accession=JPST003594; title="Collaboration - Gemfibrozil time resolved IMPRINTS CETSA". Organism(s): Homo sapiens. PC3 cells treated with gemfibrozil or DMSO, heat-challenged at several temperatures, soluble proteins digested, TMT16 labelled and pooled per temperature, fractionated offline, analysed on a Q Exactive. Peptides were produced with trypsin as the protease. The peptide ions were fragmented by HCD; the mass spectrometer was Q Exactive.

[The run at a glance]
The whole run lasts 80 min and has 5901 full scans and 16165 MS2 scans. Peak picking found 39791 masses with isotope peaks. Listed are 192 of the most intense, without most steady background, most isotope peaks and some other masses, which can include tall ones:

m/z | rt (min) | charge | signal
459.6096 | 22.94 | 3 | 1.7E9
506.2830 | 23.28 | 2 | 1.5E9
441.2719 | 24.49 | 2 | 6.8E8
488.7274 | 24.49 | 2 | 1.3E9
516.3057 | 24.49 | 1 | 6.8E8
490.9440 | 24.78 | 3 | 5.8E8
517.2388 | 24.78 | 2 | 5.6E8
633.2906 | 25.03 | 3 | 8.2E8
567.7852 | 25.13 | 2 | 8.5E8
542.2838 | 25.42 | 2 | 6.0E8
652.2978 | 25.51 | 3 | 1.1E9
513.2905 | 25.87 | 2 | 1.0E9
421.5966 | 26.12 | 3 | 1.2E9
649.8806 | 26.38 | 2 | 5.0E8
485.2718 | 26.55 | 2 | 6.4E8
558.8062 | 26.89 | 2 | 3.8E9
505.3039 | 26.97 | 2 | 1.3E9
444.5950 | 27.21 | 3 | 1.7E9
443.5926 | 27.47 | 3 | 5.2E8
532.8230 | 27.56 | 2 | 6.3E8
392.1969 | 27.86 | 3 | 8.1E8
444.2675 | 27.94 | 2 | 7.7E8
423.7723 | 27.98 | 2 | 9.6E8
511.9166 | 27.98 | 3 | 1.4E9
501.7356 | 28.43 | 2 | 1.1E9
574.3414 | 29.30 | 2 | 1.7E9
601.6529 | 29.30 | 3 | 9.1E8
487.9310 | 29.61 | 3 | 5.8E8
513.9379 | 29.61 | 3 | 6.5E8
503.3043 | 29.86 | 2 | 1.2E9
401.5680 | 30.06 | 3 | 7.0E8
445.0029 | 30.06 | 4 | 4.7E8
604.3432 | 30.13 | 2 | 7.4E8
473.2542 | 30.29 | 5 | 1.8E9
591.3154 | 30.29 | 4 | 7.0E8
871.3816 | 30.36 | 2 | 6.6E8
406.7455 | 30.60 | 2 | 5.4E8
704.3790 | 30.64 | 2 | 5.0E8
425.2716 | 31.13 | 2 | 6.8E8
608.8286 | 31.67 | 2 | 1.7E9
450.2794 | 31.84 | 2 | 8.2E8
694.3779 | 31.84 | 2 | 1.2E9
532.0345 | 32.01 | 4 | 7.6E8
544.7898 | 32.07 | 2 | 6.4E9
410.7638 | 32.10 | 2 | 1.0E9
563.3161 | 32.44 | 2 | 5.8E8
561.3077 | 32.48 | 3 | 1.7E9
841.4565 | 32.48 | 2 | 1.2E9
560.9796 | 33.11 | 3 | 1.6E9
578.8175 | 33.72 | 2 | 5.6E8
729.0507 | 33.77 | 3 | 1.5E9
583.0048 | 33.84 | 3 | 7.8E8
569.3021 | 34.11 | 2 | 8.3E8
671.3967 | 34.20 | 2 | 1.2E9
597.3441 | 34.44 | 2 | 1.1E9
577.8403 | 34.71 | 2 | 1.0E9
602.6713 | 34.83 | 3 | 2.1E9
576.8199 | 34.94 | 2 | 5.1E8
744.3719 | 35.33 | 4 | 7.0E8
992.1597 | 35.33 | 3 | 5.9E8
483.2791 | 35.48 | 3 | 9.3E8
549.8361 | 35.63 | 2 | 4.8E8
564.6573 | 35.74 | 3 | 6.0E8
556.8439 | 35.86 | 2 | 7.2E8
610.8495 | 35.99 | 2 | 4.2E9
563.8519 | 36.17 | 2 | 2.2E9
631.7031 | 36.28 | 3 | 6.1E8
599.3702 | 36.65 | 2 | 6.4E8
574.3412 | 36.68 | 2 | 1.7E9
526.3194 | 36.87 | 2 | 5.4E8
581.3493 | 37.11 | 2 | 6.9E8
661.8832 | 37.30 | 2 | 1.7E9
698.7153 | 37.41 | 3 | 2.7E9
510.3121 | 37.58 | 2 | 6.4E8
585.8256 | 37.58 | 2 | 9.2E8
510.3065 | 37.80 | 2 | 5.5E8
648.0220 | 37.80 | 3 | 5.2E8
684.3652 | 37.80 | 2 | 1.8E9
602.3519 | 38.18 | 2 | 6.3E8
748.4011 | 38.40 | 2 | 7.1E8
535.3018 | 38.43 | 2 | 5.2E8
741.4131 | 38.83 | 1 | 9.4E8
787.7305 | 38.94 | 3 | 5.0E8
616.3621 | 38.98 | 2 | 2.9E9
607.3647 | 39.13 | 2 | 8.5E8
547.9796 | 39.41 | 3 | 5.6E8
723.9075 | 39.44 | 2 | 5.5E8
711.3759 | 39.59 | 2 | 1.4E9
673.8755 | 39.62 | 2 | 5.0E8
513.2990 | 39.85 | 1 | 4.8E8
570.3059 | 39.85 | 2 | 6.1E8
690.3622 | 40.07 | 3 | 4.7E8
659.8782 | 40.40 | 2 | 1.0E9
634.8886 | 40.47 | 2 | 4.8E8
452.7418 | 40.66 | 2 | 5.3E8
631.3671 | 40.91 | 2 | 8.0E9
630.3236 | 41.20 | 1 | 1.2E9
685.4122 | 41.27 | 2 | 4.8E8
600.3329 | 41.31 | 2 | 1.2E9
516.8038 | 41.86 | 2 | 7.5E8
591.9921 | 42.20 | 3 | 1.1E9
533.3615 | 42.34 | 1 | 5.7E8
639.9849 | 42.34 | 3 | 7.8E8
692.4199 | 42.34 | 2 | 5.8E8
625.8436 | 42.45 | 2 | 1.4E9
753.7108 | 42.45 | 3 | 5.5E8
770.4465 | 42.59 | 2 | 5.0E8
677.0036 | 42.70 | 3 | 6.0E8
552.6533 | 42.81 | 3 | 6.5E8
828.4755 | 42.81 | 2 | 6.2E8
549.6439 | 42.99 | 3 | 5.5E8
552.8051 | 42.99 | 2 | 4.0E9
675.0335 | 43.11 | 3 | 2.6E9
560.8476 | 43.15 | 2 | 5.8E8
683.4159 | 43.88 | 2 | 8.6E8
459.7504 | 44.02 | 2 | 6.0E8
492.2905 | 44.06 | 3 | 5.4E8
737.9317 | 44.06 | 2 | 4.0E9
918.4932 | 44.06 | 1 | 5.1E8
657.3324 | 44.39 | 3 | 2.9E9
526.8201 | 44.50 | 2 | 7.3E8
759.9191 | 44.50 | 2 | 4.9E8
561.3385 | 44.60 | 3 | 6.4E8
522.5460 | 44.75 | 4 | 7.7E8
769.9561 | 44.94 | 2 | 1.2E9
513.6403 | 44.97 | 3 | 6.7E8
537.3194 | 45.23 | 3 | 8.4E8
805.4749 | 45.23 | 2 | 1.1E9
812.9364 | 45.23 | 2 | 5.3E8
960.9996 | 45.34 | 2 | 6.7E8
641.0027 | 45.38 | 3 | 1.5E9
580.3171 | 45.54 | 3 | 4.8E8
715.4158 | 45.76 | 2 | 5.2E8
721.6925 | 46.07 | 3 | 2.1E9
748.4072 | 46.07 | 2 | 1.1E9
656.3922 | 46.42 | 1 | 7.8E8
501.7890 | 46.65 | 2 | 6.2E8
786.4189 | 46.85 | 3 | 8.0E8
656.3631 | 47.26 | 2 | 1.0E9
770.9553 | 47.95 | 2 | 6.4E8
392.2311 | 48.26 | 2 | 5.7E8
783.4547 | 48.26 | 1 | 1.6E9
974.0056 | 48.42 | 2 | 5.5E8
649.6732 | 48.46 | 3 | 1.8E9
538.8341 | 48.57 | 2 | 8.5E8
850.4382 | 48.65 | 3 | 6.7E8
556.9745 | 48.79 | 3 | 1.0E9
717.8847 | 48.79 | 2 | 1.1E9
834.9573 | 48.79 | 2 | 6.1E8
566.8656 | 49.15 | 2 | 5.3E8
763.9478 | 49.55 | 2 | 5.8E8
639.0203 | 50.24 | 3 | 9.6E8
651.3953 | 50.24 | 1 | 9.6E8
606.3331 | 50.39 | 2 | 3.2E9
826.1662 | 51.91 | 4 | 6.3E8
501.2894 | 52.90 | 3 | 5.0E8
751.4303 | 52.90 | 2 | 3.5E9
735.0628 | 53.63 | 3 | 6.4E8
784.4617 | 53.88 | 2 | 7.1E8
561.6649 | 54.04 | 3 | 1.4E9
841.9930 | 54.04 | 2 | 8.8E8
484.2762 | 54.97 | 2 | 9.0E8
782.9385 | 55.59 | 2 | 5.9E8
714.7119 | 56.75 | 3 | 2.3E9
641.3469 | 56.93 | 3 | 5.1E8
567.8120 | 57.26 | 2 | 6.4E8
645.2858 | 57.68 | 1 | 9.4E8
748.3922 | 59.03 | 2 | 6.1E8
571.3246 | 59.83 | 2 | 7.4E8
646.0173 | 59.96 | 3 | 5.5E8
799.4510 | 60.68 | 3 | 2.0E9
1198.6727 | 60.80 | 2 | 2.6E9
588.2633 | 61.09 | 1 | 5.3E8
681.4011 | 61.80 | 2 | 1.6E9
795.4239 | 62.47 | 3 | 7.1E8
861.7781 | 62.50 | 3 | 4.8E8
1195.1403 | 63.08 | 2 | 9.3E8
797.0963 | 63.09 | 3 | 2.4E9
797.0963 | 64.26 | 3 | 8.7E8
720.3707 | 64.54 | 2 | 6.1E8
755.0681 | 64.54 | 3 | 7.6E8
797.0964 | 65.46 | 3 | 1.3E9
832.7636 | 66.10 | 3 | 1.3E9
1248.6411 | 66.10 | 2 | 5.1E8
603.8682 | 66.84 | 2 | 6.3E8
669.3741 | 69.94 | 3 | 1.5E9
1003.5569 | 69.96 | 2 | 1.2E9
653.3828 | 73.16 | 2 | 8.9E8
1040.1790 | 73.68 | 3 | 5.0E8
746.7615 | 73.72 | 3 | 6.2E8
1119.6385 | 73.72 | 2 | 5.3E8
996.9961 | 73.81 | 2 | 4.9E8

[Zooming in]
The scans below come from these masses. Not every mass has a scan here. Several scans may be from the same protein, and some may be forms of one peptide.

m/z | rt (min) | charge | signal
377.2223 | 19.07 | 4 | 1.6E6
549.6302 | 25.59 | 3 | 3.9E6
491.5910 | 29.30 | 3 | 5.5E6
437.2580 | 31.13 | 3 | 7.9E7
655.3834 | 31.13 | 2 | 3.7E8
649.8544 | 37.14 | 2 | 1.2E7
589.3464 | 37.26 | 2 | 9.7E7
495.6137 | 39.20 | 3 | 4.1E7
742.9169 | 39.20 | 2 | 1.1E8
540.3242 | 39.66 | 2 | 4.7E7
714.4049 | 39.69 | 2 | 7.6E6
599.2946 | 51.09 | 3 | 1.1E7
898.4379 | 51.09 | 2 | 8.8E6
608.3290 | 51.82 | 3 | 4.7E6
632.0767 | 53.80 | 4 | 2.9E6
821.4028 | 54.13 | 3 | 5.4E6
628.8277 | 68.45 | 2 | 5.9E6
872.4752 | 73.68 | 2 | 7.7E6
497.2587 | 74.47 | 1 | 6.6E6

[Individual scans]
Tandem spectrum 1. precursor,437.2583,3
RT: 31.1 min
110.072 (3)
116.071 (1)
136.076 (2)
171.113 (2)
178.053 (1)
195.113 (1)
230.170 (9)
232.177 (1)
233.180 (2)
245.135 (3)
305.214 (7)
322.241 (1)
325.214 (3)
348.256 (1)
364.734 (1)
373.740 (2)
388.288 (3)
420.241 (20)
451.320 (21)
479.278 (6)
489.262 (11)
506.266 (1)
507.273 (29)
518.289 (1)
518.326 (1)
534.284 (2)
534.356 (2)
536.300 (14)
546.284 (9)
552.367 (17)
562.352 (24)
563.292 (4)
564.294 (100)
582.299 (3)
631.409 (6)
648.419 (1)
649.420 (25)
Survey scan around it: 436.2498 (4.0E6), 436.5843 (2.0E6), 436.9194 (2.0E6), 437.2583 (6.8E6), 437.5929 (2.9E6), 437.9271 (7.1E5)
Identified fragments: 451.32 [y1], 552.37 [y2], 649.42 [y3], 325.21 [y3^2], 373.74 [y4^2], 420.24 [b1], 507.27 [b2], 564.29 [b3], 534.36 [y2-H2O], 631.41 [y3-H2O], 364.73 [y4-H2O^2], 489.26 [b2-H2O], 546.28 [b3-H2O], 479.28 [a2], 536.30 [a3], 195.11 [PP internal], 305.21 [whole tag]
Suggested sequence: [TMTpro]-DSGPPTK[TMTpro]
Confidence in the match: 99%
Other contenders: n/a
From: Nuclear ubiquitous casein and cyclin-dependent kinase substrate 1 (NUCKS1, Q9H1E3)

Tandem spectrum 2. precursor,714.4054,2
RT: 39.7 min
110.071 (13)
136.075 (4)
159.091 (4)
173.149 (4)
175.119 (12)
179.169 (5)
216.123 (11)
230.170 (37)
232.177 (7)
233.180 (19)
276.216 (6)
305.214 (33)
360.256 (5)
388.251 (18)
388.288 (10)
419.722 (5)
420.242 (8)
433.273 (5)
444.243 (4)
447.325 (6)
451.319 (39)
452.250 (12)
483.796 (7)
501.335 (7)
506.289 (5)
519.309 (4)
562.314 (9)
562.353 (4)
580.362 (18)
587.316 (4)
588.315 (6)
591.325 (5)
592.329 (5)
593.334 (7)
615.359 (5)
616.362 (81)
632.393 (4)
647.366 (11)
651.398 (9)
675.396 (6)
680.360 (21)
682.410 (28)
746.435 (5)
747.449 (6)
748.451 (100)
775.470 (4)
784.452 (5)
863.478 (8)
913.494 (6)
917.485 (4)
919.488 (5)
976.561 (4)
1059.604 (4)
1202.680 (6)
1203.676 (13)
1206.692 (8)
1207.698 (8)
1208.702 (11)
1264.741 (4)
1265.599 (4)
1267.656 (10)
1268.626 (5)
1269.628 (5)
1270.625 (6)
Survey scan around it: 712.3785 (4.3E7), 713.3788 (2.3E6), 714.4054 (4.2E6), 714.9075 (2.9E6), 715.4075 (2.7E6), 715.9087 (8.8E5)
Identified fragments: 451.32 [y1], 580.36 [y2], 651.40 [y3], 748.45 [y4], 863.48 [y5], 976.56 [y6], 452.25 [b1], 680.36 [b3], 562.35 [y2-H2O], 501.34 [b2-CH4SO], 616.36 [b3-CH4SO], 784.45 [b5-CH4SO], 913.49 [b6-CH4SO], 682.41 [p-CH4SO^2], 305.21 [whole tag]
Suggested sequence: [TMTpro]-M[Oxidation]LDPAEK[TMTpro]
Confidence in the match: 99%
Other contenders: n/a
From: Peroxiredoxin-6 (PRDX6, P30041)

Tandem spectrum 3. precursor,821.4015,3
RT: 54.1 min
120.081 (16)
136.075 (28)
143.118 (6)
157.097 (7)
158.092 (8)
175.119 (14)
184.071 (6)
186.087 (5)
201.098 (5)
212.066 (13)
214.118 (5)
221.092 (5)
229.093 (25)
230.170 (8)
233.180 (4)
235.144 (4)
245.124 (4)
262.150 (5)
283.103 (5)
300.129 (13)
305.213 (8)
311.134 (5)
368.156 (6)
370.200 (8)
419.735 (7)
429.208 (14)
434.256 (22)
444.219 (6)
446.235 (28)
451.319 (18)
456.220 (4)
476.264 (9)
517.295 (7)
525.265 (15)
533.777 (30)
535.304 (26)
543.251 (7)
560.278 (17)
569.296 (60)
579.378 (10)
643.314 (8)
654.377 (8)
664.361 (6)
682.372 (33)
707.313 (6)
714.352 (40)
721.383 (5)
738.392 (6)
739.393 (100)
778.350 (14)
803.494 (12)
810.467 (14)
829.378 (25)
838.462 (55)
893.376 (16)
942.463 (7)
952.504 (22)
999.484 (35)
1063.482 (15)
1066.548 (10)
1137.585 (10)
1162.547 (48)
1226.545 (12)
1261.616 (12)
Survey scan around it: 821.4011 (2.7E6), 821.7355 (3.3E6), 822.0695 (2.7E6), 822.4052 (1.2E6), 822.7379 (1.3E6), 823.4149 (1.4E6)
Identified fragments: 175.12 [y1], 262.15 [y2], 446.24 [y4], 560.28 [y5], 707.31 [y6], 778.35 [y7], 893.38 [y8], 1063.48 [y10], 1226.55 [y11], 434.26 [b1], 535.30 [b2], 682.37 [b3], 739.39 [b4], 838.46 [b5], 952.50 [b6], 1066.55 [b7], 1137.59 [b8], 158.09 [y1-NH3], 245.12 [y2-NH3], 429.21 [y4-NH3], 543.25 [y5-NH3], 643.31 [y6-CH4SO], 714.35 [y7-CH4SO], 829.38 [y8-CH4SO], 942.46 [y9-CH4SO], 999.48 [y10-CH4SO], 1162.55 [y11-CH4SO], 1261.62 [y12-CH4SO], 517.30 [b2-H2O], 664.36 [b3-H2O], 721.38 [b4-H2O], 654.38 [a3], 810.47 [a5], 157.10 [GV internal], 186.09 [NA internal], 201.10 [NN-CO internal], 214.12 [VN internal], 221.09 [YG internal], 229.09 [NN internal], 300.13 [NNA internal], 120.08 [imm. F], 136.08 [imm. Y], 305.21 [whole tag]
Suggested sequence: [TMTpro]-ETFGVNNAVYGIDAM[Oxidation]NPSSR
Confidence in the match: 99%
Other contenders: n/a
From: Eukaryotic translation initiation factor 3 subunit J (EIF3J, O75822)

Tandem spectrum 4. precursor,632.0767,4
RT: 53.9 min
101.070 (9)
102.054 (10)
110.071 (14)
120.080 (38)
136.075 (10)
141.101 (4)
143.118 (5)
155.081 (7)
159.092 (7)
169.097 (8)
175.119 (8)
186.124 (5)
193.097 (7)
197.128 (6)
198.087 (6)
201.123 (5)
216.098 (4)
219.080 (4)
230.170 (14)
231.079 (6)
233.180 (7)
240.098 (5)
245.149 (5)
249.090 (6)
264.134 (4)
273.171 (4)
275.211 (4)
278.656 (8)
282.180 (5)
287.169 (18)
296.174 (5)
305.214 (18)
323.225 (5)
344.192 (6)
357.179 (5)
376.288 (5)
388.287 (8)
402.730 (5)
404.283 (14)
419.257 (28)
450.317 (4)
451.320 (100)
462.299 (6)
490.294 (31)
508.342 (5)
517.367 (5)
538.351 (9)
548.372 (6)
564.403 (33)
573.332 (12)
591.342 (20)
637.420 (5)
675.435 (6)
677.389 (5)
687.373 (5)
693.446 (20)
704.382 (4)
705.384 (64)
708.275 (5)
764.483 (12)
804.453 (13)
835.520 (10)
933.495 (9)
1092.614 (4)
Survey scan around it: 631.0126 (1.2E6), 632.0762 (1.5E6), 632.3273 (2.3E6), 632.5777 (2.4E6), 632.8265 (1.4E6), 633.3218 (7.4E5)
Identified fragments: 451.32 [y1], 564.40 [y2], 693.45 [y3], 764.48 [y4], 835.52 [y5], 419.26 [b1], 490.29 [b2], 591.34 [b3], 705.38 [b4], 804.45 [b5], 933.50 [b6], 675.44 [y3-H2O], 573.33 [b3-H2O], 687.37 [b4-H2O], 462.30 [a2], 677.39 [a4], 198.09 [TN-H2O internal], 216.10 [TN internal], 219.08 [M[Oxidation]A internal], 231.08 [M[Oxidation]T-H2O internal], 249.09 [M[Oxidation]T internal], 357.18 [VEQ internal], 101.07 [imm. Q], 102.05 [imm. E], 120.08 [imm. F], 305.21 [whole tag]
Suggested sequence: [TMTpro]-NATNVEQSFM[Oxidation]TM[Oxidation]AAEIK[TMTpro]
Confidence in the match: 99%
Other contenders: n/a
From: Ras-related protein Rab-1A (RAB1A, P62820)

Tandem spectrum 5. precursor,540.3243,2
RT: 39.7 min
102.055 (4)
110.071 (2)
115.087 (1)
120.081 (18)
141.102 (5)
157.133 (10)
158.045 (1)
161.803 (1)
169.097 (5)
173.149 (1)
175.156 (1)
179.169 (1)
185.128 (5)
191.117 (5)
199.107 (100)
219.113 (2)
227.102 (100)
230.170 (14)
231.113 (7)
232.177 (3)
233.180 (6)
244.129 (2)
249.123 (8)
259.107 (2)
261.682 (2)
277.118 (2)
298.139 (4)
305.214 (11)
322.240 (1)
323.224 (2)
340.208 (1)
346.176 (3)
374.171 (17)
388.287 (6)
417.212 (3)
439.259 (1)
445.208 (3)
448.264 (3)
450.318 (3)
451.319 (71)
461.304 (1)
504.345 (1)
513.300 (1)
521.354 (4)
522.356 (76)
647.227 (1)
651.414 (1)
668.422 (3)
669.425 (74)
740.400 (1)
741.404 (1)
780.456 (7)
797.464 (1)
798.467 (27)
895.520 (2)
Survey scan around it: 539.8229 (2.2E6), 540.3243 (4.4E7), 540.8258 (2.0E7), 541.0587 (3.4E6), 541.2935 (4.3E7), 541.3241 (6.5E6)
Identified fragments: 451.32 [y1], 522.36 [y2], 669.43 [y3], 798.47 [y4], 895.52 [y5], 448.26 [y5^2], 185.13 [b2], 504.35 [y2-H2O], 651.41 [y3-H2O], 780.46 [y4-H2O], 439.26 [y5-H2O^2], 157.13 [a2], 141.10 [AP-CO internal], 169.10 [AP internal], 191.12 [FA-CO internal], 199.11 [PE-CO internal], 219.11 [FA internal], 227.10 [PE internal], 249.12 [EF-CO internal], 259.11 [EF-H2O internal], 277.12 [EF internal], 298.14 [APE internal], 374.17 [PEF internal], 445.21 [APEF internal], 102.06 [imm. E], 120.08 [imm. F], 305.21 [whole tag]
Suggested sequence: LAPEFAK[TMTpro]
Confidence in the match: 99%
Other contenders: n/a
From: Peroxiredoxin-6 (PRDX6, P30041)

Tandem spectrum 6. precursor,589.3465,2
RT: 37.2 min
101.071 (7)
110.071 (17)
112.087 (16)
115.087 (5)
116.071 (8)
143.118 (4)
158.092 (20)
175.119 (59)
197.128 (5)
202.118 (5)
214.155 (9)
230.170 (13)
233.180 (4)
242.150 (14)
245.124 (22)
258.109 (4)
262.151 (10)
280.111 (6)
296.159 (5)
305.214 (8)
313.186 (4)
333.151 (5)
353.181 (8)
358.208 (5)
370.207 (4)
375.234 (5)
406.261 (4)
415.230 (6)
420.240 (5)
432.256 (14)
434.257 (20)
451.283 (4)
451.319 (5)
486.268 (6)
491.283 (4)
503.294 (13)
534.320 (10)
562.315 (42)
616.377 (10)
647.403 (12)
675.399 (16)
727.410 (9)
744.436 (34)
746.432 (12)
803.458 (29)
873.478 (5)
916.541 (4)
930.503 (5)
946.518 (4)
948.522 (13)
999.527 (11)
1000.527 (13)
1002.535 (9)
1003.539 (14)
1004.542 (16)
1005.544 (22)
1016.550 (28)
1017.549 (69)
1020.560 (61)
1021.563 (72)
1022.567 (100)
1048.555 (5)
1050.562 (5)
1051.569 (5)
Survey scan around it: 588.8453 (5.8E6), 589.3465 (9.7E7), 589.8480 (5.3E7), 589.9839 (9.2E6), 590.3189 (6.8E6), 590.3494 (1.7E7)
Identified fragments: 175.12 [y1], 262.15 [y2], 375.23 [y3], 432.26 [y4], 503.29 [y5], 616.38 [y6], 744.44 [y7], 434.26 [b1], 562.32 [b2], 675.40 [b3], 746.43 [b4], 803.46 [b5], 916.54 [b6], 158.09 [y1-NH3], 245.12 [y2-NH3], 358.21 [y3-NH3], 415.23 [y4-NH3], 486.27 [y5-NH3], 727.41 [y7-NH3], 406.26 [a1], 534.32 [a2], 647.40 [a3], 242.15 [IAG internal], 313.19 [QIA internal], 370.21 [QIAG internal], 101.07 [imm. Q], 112.09 [imm. R-NH3], 305.21 [whole tag]
Suggested sequence: [TMTpro]-EQIAGLSR
Confidence in the match: 99%
Other contenders: n/a
From: Dystroglycan 1 (DAG1, Q14118)

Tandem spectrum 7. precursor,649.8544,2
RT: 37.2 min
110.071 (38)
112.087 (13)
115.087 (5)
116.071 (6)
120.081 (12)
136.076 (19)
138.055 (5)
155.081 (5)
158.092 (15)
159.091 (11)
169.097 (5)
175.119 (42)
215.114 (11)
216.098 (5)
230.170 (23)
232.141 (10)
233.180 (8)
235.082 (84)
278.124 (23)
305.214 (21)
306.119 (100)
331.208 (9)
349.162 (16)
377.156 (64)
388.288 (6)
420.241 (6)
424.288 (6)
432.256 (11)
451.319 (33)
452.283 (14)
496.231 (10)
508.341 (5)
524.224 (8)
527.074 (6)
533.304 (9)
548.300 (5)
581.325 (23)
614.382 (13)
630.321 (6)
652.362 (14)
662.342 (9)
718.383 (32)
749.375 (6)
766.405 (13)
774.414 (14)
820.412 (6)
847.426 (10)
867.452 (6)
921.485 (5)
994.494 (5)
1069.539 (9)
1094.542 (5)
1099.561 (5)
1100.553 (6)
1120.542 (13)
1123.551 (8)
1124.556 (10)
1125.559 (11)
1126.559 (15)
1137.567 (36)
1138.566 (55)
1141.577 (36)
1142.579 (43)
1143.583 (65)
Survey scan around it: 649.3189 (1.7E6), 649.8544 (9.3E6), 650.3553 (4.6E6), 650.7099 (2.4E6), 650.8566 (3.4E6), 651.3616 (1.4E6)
Identified fragments: 175.12 [y1], 232.14 [y2], 331.21 [y3], 432.26 [y4], 533.30 [y5], 718.38 [y7], 847.43 [y8], 452.28 [b1], 581.33 [b2], 652.36 [b3], 766.41 [b4], 867.45 [b5], 158.09 [y1-NH3], 215.11 [y2-NH3], 630.32 [y6-NH3], 749.38 [b4-NH3], 424.29 [a1], 112.09 [imm. R-NH3], 120.08 [imm. F], 305.21 [whole tag]
Suggested sequence: [TMTpro]-FEANTTVGR
Confidence in the match: 99%
Other contenders: n/a
From: Peroxiredoxin-6 (PRDX6, P30041)

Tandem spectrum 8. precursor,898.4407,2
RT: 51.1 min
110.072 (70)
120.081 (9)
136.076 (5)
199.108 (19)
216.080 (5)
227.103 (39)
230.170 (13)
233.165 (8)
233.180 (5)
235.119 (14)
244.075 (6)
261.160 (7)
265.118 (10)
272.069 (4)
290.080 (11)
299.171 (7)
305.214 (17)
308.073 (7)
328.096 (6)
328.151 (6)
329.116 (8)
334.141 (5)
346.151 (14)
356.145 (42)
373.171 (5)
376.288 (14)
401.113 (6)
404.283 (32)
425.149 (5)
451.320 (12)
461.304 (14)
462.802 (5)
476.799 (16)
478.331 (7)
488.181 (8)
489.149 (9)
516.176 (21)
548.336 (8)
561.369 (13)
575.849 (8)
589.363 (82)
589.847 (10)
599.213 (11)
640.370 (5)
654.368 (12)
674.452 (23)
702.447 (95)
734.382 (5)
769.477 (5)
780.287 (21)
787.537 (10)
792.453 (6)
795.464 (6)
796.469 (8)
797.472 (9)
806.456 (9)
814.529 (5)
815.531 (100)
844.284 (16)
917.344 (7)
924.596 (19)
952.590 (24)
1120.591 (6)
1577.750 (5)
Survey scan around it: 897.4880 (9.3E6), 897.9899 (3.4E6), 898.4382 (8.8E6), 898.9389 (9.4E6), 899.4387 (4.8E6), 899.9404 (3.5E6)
Identified fragments: 329.12 [y2], 489.15 [y3], 844.28 [y6], 404.28 [b1], 461.30 [b2], 589.36 [b3], 702.45 [b4], 815.53 [b5], 952.59 [b6], 476.80 [b6^2], 589.85 [b8^2], 654.37 [b9^2], 734.38 [b10^2], 265.12 [y2-CH4SO], 425.15 [y3-CH4SO], 780.29 [y6-CH4SO], 917.34 [y7-CH4SO], 376.29 [a1], 561.37 [a3], 674.45 [a4], 787.54 [a5], 924.60 [a6], 199.11 [PE-CO internal], 227.10 [PE internal], 235.12 [HP internal], 272.07 [EC[Carbamidomethyl]-H2O internal], 290.08 [EC[Carbamidomethyl] internal], 299.17 [GQI internal], 308.07 [C[Carbamidomethyl]M[Oxidation] internal], 356.15 [PEE internal], 516.18 [PEEC[Carbamidomethyl] internal], 110.07 [imm. H], 136.08 [imm. Y], 305.21 [whole tag]
Suggested sequence: [TMTpro]-VGQILHPEEC[Carbamidomethyl]M[Oxidation]Y
Confidence in the match: 99%
Other contenders: n/a
From: Porphobilinogen deaminase (HMBS, P08397)

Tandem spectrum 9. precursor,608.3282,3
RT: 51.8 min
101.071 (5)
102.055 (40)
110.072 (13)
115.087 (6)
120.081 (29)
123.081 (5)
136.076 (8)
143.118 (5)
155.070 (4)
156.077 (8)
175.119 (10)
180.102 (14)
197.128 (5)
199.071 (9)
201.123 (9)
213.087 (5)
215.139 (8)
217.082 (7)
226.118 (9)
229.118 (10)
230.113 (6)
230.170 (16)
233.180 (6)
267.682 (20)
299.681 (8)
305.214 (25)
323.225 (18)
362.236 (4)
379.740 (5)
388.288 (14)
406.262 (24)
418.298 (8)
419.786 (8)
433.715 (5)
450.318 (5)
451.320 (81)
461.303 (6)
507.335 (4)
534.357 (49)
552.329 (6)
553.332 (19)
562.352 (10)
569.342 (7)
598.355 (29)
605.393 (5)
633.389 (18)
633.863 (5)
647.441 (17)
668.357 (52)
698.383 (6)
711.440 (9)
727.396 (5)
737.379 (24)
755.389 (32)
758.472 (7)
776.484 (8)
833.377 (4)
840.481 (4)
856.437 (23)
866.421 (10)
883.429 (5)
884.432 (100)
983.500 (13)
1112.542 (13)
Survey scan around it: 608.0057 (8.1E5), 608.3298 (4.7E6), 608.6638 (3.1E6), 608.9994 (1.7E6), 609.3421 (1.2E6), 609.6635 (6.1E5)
Identified fragments: 451.32 [y1], 598.36 [y2], 299.68 [y2^2], 711.44 [y3], 840.48 [y4], 406.26 [b1], 553.33 [b2], 668.36 [b3], 755.39 [b4], 884.43 [b5], 983.50 [b6], 1112.54 [b7], 534.36 [y2-CH4SO], 267.68 [y2-CH4SO^2], 647.44 [y3-CH4SO], 776.48 [y4-CH4SO], 737.38 [b4-H2O], 866.42 [b5-H2O], 727.40 [a4], 856.44 [a5], 199.07 [SE-H2O internal], 201.12 [EV-CO internal], 217.08 [SE internal], 229.12 [EV internal], 102.06 [imm. E], 120.08 [imm. F], 305.21 [whole tag]
Suggested sequence: [TMTpro]-TFDSEVELM[Oxidation]K[TMTpro]
Confidence in the match: 99%
Other contenders: n/a
From: Ornithine decarboxylase (ODC1, P11926)

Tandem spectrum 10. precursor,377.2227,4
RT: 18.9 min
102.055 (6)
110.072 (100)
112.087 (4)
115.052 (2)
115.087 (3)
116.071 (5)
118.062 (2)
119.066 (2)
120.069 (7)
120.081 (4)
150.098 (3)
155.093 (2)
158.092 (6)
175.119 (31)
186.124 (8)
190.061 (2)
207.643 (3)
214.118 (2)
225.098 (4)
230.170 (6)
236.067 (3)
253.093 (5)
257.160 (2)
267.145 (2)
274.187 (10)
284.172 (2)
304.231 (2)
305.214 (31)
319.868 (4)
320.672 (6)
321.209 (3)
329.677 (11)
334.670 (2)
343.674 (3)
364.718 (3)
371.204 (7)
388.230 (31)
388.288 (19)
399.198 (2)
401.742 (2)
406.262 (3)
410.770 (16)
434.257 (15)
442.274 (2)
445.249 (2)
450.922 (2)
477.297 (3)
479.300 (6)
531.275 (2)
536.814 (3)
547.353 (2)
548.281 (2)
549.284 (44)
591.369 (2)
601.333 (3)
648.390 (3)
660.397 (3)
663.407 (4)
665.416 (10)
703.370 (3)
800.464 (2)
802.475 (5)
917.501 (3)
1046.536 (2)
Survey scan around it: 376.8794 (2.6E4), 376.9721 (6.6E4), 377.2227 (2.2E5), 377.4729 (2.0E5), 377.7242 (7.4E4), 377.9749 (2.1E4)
Identified fragments: 175.12 [y1], 274.19 [y2], 388.23 [y3], 410.77 [y4^2], 479.30 [y5^2], 319.87 [y5^3], 536.81 [y6^2], 434.26 [b1], 549.28 [b2], 343.67 [b3^2], 158.09 [y1-NH3], 257.16 [y2-NH3], 371.20 [y3-NH3], 531.28 [b2-H2O], 334.67 [b3-H2O^2], 406.26 [a1], 186.12 [NV-CO internal], 214.12 [NV internal], 225.10 [DH-CO internal], 253.09 [DH internal], 547.35 [K[TMTpro]N internal], 102.06 [imm. E], 110.07 [imm. H], 112.09 [imm. R-NH3], 305.21 [whole tag]
Suggested sequence: [TMTpro]-EDHK[TMTpro]NVR
Confidence in the match: 99%
Other contenders: n/a
From: Nuclear ubiquitous casein and cyclin-dependent kinase substrate 1 (NUCKS1, Q9H1E3)

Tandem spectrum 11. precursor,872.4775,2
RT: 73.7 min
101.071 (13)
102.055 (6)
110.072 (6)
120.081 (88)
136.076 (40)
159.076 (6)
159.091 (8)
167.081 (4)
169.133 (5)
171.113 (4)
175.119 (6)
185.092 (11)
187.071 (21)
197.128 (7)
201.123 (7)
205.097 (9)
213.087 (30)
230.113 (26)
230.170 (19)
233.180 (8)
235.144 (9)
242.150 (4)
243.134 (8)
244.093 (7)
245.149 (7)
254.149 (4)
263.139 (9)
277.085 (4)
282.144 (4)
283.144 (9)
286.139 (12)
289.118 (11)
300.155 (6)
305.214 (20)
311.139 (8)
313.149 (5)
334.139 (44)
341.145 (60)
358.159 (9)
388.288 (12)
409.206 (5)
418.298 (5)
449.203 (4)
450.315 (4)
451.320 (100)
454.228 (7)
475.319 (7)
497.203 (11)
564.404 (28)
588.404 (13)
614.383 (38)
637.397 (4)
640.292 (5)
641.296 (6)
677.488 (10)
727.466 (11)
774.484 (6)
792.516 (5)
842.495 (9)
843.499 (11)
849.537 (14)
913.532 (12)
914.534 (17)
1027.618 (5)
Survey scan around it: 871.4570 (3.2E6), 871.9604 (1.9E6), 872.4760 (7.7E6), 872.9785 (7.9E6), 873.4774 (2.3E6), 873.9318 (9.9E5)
Identified fragments: 451.32 [y1], 564.40 [y2], 677.49 [y3], 792.52 [y4], 849.54 [y5], 187.07 [b2], 334.14 [b3], 497.20 [b4], 159.08 [a2], 171.11 [VA internal], 235.14 [YV-CO internal], 263.14 [YV internal], 283.14 [FY-CO internal], 286.14 [VAD internal], 300.16 [ADL internal], 311.14 [FY internal], 449.20 [YVAD internal], 120.08 [imm. F], 136.08 [imm. Y], 305.21 [whole tag]
Suggested sequence: DAFYVADLGDILK[TMTpro]
Confidence in the match: 99%
Other contenders: n/a
From: Ornithine decarboxylase (ODC1, P11926)

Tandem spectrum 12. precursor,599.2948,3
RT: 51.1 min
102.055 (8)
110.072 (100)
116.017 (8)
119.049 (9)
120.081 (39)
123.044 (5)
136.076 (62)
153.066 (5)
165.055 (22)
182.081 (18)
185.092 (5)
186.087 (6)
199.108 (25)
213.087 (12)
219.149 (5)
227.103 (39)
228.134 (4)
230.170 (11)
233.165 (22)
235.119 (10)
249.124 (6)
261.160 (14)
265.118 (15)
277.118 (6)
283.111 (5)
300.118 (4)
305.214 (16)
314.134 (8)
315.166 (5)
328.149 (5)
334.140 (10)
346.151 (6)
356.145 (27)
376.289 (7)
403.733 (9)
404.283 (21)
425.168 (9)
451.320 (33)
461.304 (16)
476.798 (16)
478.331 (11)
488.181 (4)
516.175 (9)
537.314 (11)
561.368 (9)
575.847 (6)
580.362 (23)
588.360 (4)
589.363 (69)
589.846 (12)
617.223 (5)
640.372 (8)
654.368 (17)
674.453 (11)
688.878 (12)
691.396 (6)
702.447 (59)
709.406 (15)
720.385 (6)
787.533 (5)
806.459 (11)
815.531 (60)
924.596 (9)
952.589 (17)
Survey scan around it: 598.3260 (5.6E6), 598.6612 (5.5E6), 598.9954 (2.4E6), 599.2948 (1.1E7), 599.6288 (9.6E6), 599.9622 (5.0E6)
The same neutral mass as scan 8, at another charge and at about the same time. The peaks in common include that scan's b2, b3, b4, b5, b6, b6^2, b8^2 and b9^2.
Identified fragments: 182.08 [y1], 404.28 [b1], 461.30 [b2], 589.36 [b3], 702.45 [b4], 815.53 [b5], 952.59 [b6], 476.80 [b6^2], 589.85 [b8^2], 654.37 [b9^2], 265.12 [y2-CH4SO], 376.29 [a1], 561.37 [a3], 674.45 [a4], 787.53 [a5], 924.60 [a6], 186.09 [GQ internal], 199.11 [PE-CO internal], 227.10 [PE internal], 235.12 [HP internal], 356.15 [PEE internal], 516.18 [PEEC[Carbamidomethyl] internal], 102.06 [imm. E], 110.07 [imm. H], 136.08 [imm. Y], 305.21 [whole tag]
Suggested sequence: [TMTpro]-VGQILHPEEC[Carbamidomethyl]M[Oxidation]Y
Confidence in the match: 99%
Other contenders: n/a
From: Porphobilinogen deaminase (HMBS, P08397)

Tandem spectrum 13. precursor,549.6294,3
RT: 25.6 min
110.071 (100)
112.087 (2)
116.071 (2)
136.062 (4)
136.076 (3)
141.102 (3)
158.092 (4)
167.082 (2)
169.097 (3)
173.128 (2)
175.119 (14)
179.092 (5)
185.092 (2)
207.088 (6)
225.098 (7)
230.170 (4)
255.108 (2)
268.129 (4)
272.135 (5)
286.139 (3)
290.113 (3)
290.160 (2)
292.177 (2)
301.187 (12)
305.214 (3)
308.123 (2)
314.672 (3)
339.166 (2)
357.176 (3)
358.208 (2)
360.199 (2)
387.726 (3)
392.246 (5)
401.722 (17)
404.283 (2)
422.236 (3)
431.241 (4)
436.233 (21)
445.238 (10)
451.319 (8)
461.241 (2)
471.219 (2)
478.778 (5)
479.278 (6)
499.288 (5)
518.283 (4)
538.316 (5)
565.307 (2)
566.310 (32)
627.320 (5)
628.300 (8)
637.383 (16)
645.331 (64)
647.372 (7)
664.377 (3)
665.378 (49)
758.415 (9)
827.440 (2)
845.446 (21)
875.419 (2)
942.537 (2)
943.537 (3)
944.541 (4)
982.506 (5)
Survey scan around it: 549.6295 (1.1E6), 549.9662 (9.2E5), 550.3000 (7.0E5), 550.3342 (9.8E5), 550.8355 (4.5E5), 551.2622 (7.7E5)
Identified fragments: 175.12 [y1], 360.20 [y3], 645.33 [y6], 758.42 [y7], 845.45 [y8], 982.51 [y9], 392.25 [b1], 479.28 [b2], 566.31 [b3], 665.38 [b4], 401.72 [b5^2], 445.24 [b6^2], 158.09 [y1-NH3], 272.14 [y2-NH3], 627.32 [y6-H2O], 628.30 [y6-NH3], 827.44 [y8-H2O], 647.37 [b4-H2O], 436.23 [b6-H2O^2], 538.32 [a3], 637.38 [a4], 167.08 [PS-H2O internal], 185.09 [PS internal], 207.09 [HS-H2O internal], 225.10 [HS internal], 268.13 [PST-H2O internal], 286.14 [PST internal], 357.18 [PSTA internal], 471.22 [PSTAN internal], 110.07 [imm. H], 112.09 [imm. R-NH3], 305.21 [whole tag]
Suggested sequence: [TMTpro]-SSSVHSIPSTANR
Confidence in the match: 99%
Other contenders: n/a
From: Calcium-activated potassium channel subunit alpha-1 (KCNMA1, Q12791)

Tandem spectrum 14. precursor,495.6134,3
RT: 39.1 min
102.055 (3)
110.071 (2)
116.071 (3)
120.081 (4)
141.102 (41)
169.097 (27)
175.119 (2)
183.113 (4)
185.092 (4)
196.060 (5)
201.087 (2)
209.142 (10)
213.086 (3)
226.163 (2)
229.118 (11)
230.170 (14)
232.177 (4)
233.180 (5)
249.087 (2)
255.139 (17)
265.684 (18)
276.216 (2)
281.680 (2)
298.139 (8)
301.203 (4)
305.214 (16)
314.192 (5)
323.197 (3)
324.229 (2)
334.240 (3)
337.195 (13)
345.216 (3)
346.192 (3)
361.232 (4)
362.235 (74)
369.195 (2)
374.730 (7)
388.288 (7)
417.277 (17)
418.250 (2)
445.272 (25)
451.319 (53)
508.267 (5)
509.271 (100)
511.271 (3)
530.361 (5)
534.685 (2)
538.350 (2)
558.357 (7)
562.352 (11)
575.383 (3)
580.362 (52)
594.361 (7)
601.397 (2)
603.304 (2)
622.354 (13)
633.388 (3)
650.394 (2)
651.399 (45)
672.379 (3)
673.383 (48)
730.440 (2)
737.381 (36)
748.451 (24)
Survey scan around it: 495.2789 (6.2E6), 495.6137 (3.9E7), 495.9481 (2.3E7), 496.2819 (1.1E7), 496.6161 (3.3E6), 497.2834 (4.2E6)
Relative to scan 2, this peptide measures about 57.02 Da heavier. Shared peaks include that scan's y1, y2, y3 and y4. Shifted by that mass: that scan's b1 to 509.27 (b2 here), b3 to 737.38 (b4 here).
Identified fragments: 451.32 [y1], 226.16 [y1^2], 580.36 [y2], 651.40 [y3], 748.45 [y4], 374.73 [y4^2], 362.24 [b1], 509.27 [b2], 622.35 [b3], 737.38 [b4], 562.35 [y2-H2O], 281.68 [y2-H2O^2], 633.39 [y3-H2O], 730.44 [y4-H2O], 445.27 [b2-CH4SO], 558.36 [b3-CH4SO], 673.38 [b4-CH4SO], 334.24 [a1], 594.36 [a3], 141.10 [PA-CO internal], 169.10 [PA internal], 185.09 [DP-CO internal], 201.09 [AE internal], 213.09 [DP internal], 229.12 [LD internal], 298.14 [PAE internal], 102.06 [imm. E], 305.21 [whole tag]
Suggested sequence: [TMTpro]-GM[Oxidation]LDPAEK[TMTpro]
Confidence in the match: 99%
Other contenders: n/a
From: Peroxiredoxin-6 (PRDX6, P30041)

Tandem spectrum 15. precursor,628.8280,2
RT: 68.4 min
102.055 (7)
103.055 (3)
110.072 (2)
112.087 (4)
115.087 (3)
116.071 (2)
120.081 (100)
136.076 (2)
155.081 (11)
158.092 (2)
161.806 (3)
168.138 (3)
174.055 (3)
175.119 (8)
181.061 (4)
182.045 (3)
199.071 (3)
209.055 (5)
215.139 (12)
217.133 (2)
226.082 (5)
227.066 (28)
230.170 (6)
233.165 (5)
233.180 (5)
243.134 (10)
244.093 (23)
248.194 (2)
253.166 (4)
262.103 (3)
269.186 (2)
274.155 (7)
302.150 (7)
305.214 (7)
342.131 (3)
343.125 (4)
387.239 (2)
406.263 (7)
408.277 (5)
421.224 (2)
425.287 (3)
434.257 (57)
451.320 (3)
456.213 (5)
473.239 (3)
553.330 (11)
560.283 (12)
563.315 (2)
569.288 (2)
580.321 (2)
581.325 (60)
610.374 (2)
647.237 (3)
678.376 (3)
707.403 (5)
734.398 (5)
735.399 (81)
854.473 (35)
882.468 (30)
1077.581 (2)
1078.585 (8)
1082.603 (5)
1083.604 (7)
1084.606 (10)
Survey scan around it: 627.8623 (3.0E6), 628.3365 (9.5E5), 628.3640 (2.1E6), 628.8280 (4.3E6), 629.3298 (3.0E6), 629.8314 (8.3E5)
Identified fragments: 262.10 [y2], 434.26 [b1], 581.33 [b2], 678.38 [b3], 735.40 [b4], 882.47 [b5], 244.09 [y2-H2O], 563.32 [b2-H2O], 406.26 [a1], 553.33 [a2], 707.40 [a4], 854.47 [a5], 155.08 [PG internal], 215.14 [LE-CO internal], 243.13 [LE internal], 302.15 [FPG internal], 102.06 [imm. E], 120.08 [imm. F], 305.21 [whole tag]
Suggested sequence: [TMTpro]-EFPGFLEN
Confidence in the match: 95%
Other contenders: n/a
From: Protein S100-A10 (S100A10, P60903)

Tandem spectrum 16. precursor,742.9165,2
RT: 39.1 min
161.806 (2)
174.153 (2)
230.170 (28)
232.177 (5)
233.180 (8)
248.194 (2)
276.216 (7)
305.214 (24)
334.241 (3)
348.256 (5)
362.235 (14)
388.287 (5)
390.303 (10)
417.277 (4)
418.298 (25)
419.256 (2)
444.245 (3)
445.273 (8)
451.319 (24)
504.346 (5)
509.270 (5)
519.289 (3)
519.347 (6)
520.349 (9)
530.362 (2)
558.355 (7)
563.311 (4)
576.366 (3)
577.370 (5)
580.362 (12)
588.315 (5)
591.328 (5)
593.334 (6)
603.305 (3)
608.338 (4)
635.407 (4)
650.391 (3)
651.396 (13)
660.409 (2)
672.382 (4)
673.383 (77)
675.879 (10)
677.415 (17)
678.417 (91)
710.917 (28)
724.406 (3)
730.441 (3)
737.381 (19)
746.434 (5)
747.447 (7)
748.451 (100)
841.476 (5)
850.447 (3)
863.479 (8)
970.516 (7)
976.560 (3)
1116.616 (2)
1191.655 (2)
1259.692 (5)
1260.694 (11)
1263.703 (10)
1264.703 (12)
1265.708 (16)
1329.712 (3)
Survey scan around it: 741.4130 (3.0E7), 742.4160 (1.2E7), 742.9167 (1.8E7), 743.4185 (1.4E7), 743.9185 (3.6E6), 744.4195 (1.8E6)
The same neutral mass as scan 14, at another charge and at about the same time. The peaks in common include scan 14's b1, b2, b4, y1, y2, y3 and y4.
Identified fragments: 451.32 [y1], 580.36 [y2], 651.40 [y3], 748.45 [y4], 863.48 [y5], 976.56 [y6], 362.24 [b1], 509.27 [b2], 737.38 [b4], 730.44 [y4-H2O], 445.27 [b2-CH4SO], 558.36 [b3-CH4SO], 673.38 [b4-CH4SO], 841.48 [b6-CH4SO], 970.52 [b7-CH4SO], 334.24 [a1], 710.92 [p-CH4SO^2], 305.21 [whole tag]
Suggested sequence: [TMTpro]-GM[Oxidation]LDPAEK[TMTpro]
Confidence in the match: 99%
Other contenders: n/a
From: Peroxiredoxin-6 (PRDX6, P30041)

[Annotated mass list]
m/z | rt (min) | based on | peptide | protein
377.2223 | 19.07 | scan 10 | [TMTpro]-EDHK[TMTpro]NVR | NUCKS1
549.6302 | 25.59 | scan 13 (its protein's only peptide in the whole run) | [TMTpro]-SSSVHSIPSTANR | KCNMA1 (rests on one peptide)
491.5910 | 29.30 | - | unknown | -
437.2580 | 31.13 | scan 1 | [TMTpro]-DSGPPTK[TMTpro] | NUCKS1
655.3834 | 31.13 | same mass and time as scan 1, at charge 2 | [TMTpro]-DSGPPTK[TMTpro] | NUCKS1
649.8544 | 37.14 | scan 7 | [TMTpro]-FEANTTVGR | PRDX6
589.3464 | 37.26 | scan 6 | [TMTpro]-EQIAGLSR | DAG1
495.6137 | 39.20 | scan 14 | [TMTpro]-GM[Oxidation]LDPAEK[TMTpro] | PRDX6
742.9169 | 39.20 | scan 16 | [TMTpro]-GM[Oxidation]LDPAEK[TMTpro] | PRDX6
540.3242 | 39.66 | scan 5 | LAPEFAK[TMTpro] | PRDX6
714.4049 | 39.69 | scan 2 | [TMTpro]-M[Oxidation]LDPAEK[TMTpro] | PRDX6
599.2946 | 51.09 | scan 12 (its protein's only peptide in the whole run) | [TMTpro]-VGQILHPEEC[Carbamidomethyl]M[Oxidation]Y | HMBS (rests on one peptide)
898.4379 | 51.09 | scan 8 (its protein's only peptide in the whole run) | [TMTpro]-VGQILHPEEC[Carbamidomethyl]M[Oxidation]Y | HMBS (rests on one peptide)
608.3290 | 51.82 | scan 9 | [TMTpro]-TFDSEVELM[Oxidation]K[TMTpro] | ODC1
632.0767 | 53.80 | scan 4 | [TMTpro]-NATNVEQSFM[Oxidation]TM[Oxidation]AAEIK[TMTpro] | RAB1A
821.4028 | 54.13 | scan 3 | [TMTpro]-ETFGVNNAVYGIDAM[Oxidation]NPSSR | EIF3J
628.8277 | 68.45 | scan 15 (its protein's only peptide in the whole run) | [TMTpro]-EFPGFLEN | S100A10 (rests on one peptide)
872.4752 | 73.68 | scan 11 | DAFYVADLGDILK[TMTpro] | ODC1
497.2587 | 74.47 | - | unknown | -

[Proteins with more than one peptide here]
- Scans 1 and 10: 2 peptides of Nuclear ubiquitous casein and cyclin-dependent kinase substrate 1 (NUCKS1, Q9H1E3). These scans cover residues 29-35 and 84-90 of its 243 residues.
- Scans 2, 5, 7, 14 and 16: 4 peptides of Peroxiredoxin-6 (PRDX6, P30041). These scans cover residues 14-22, 57-63 and 115-122 of its 224 residues.
- Scans 9 and 11: 2 peptides of Ornithine decarboxylase (ODC1, P11926). These scans cover residues 38-50 and 132-141 of its 461 residues.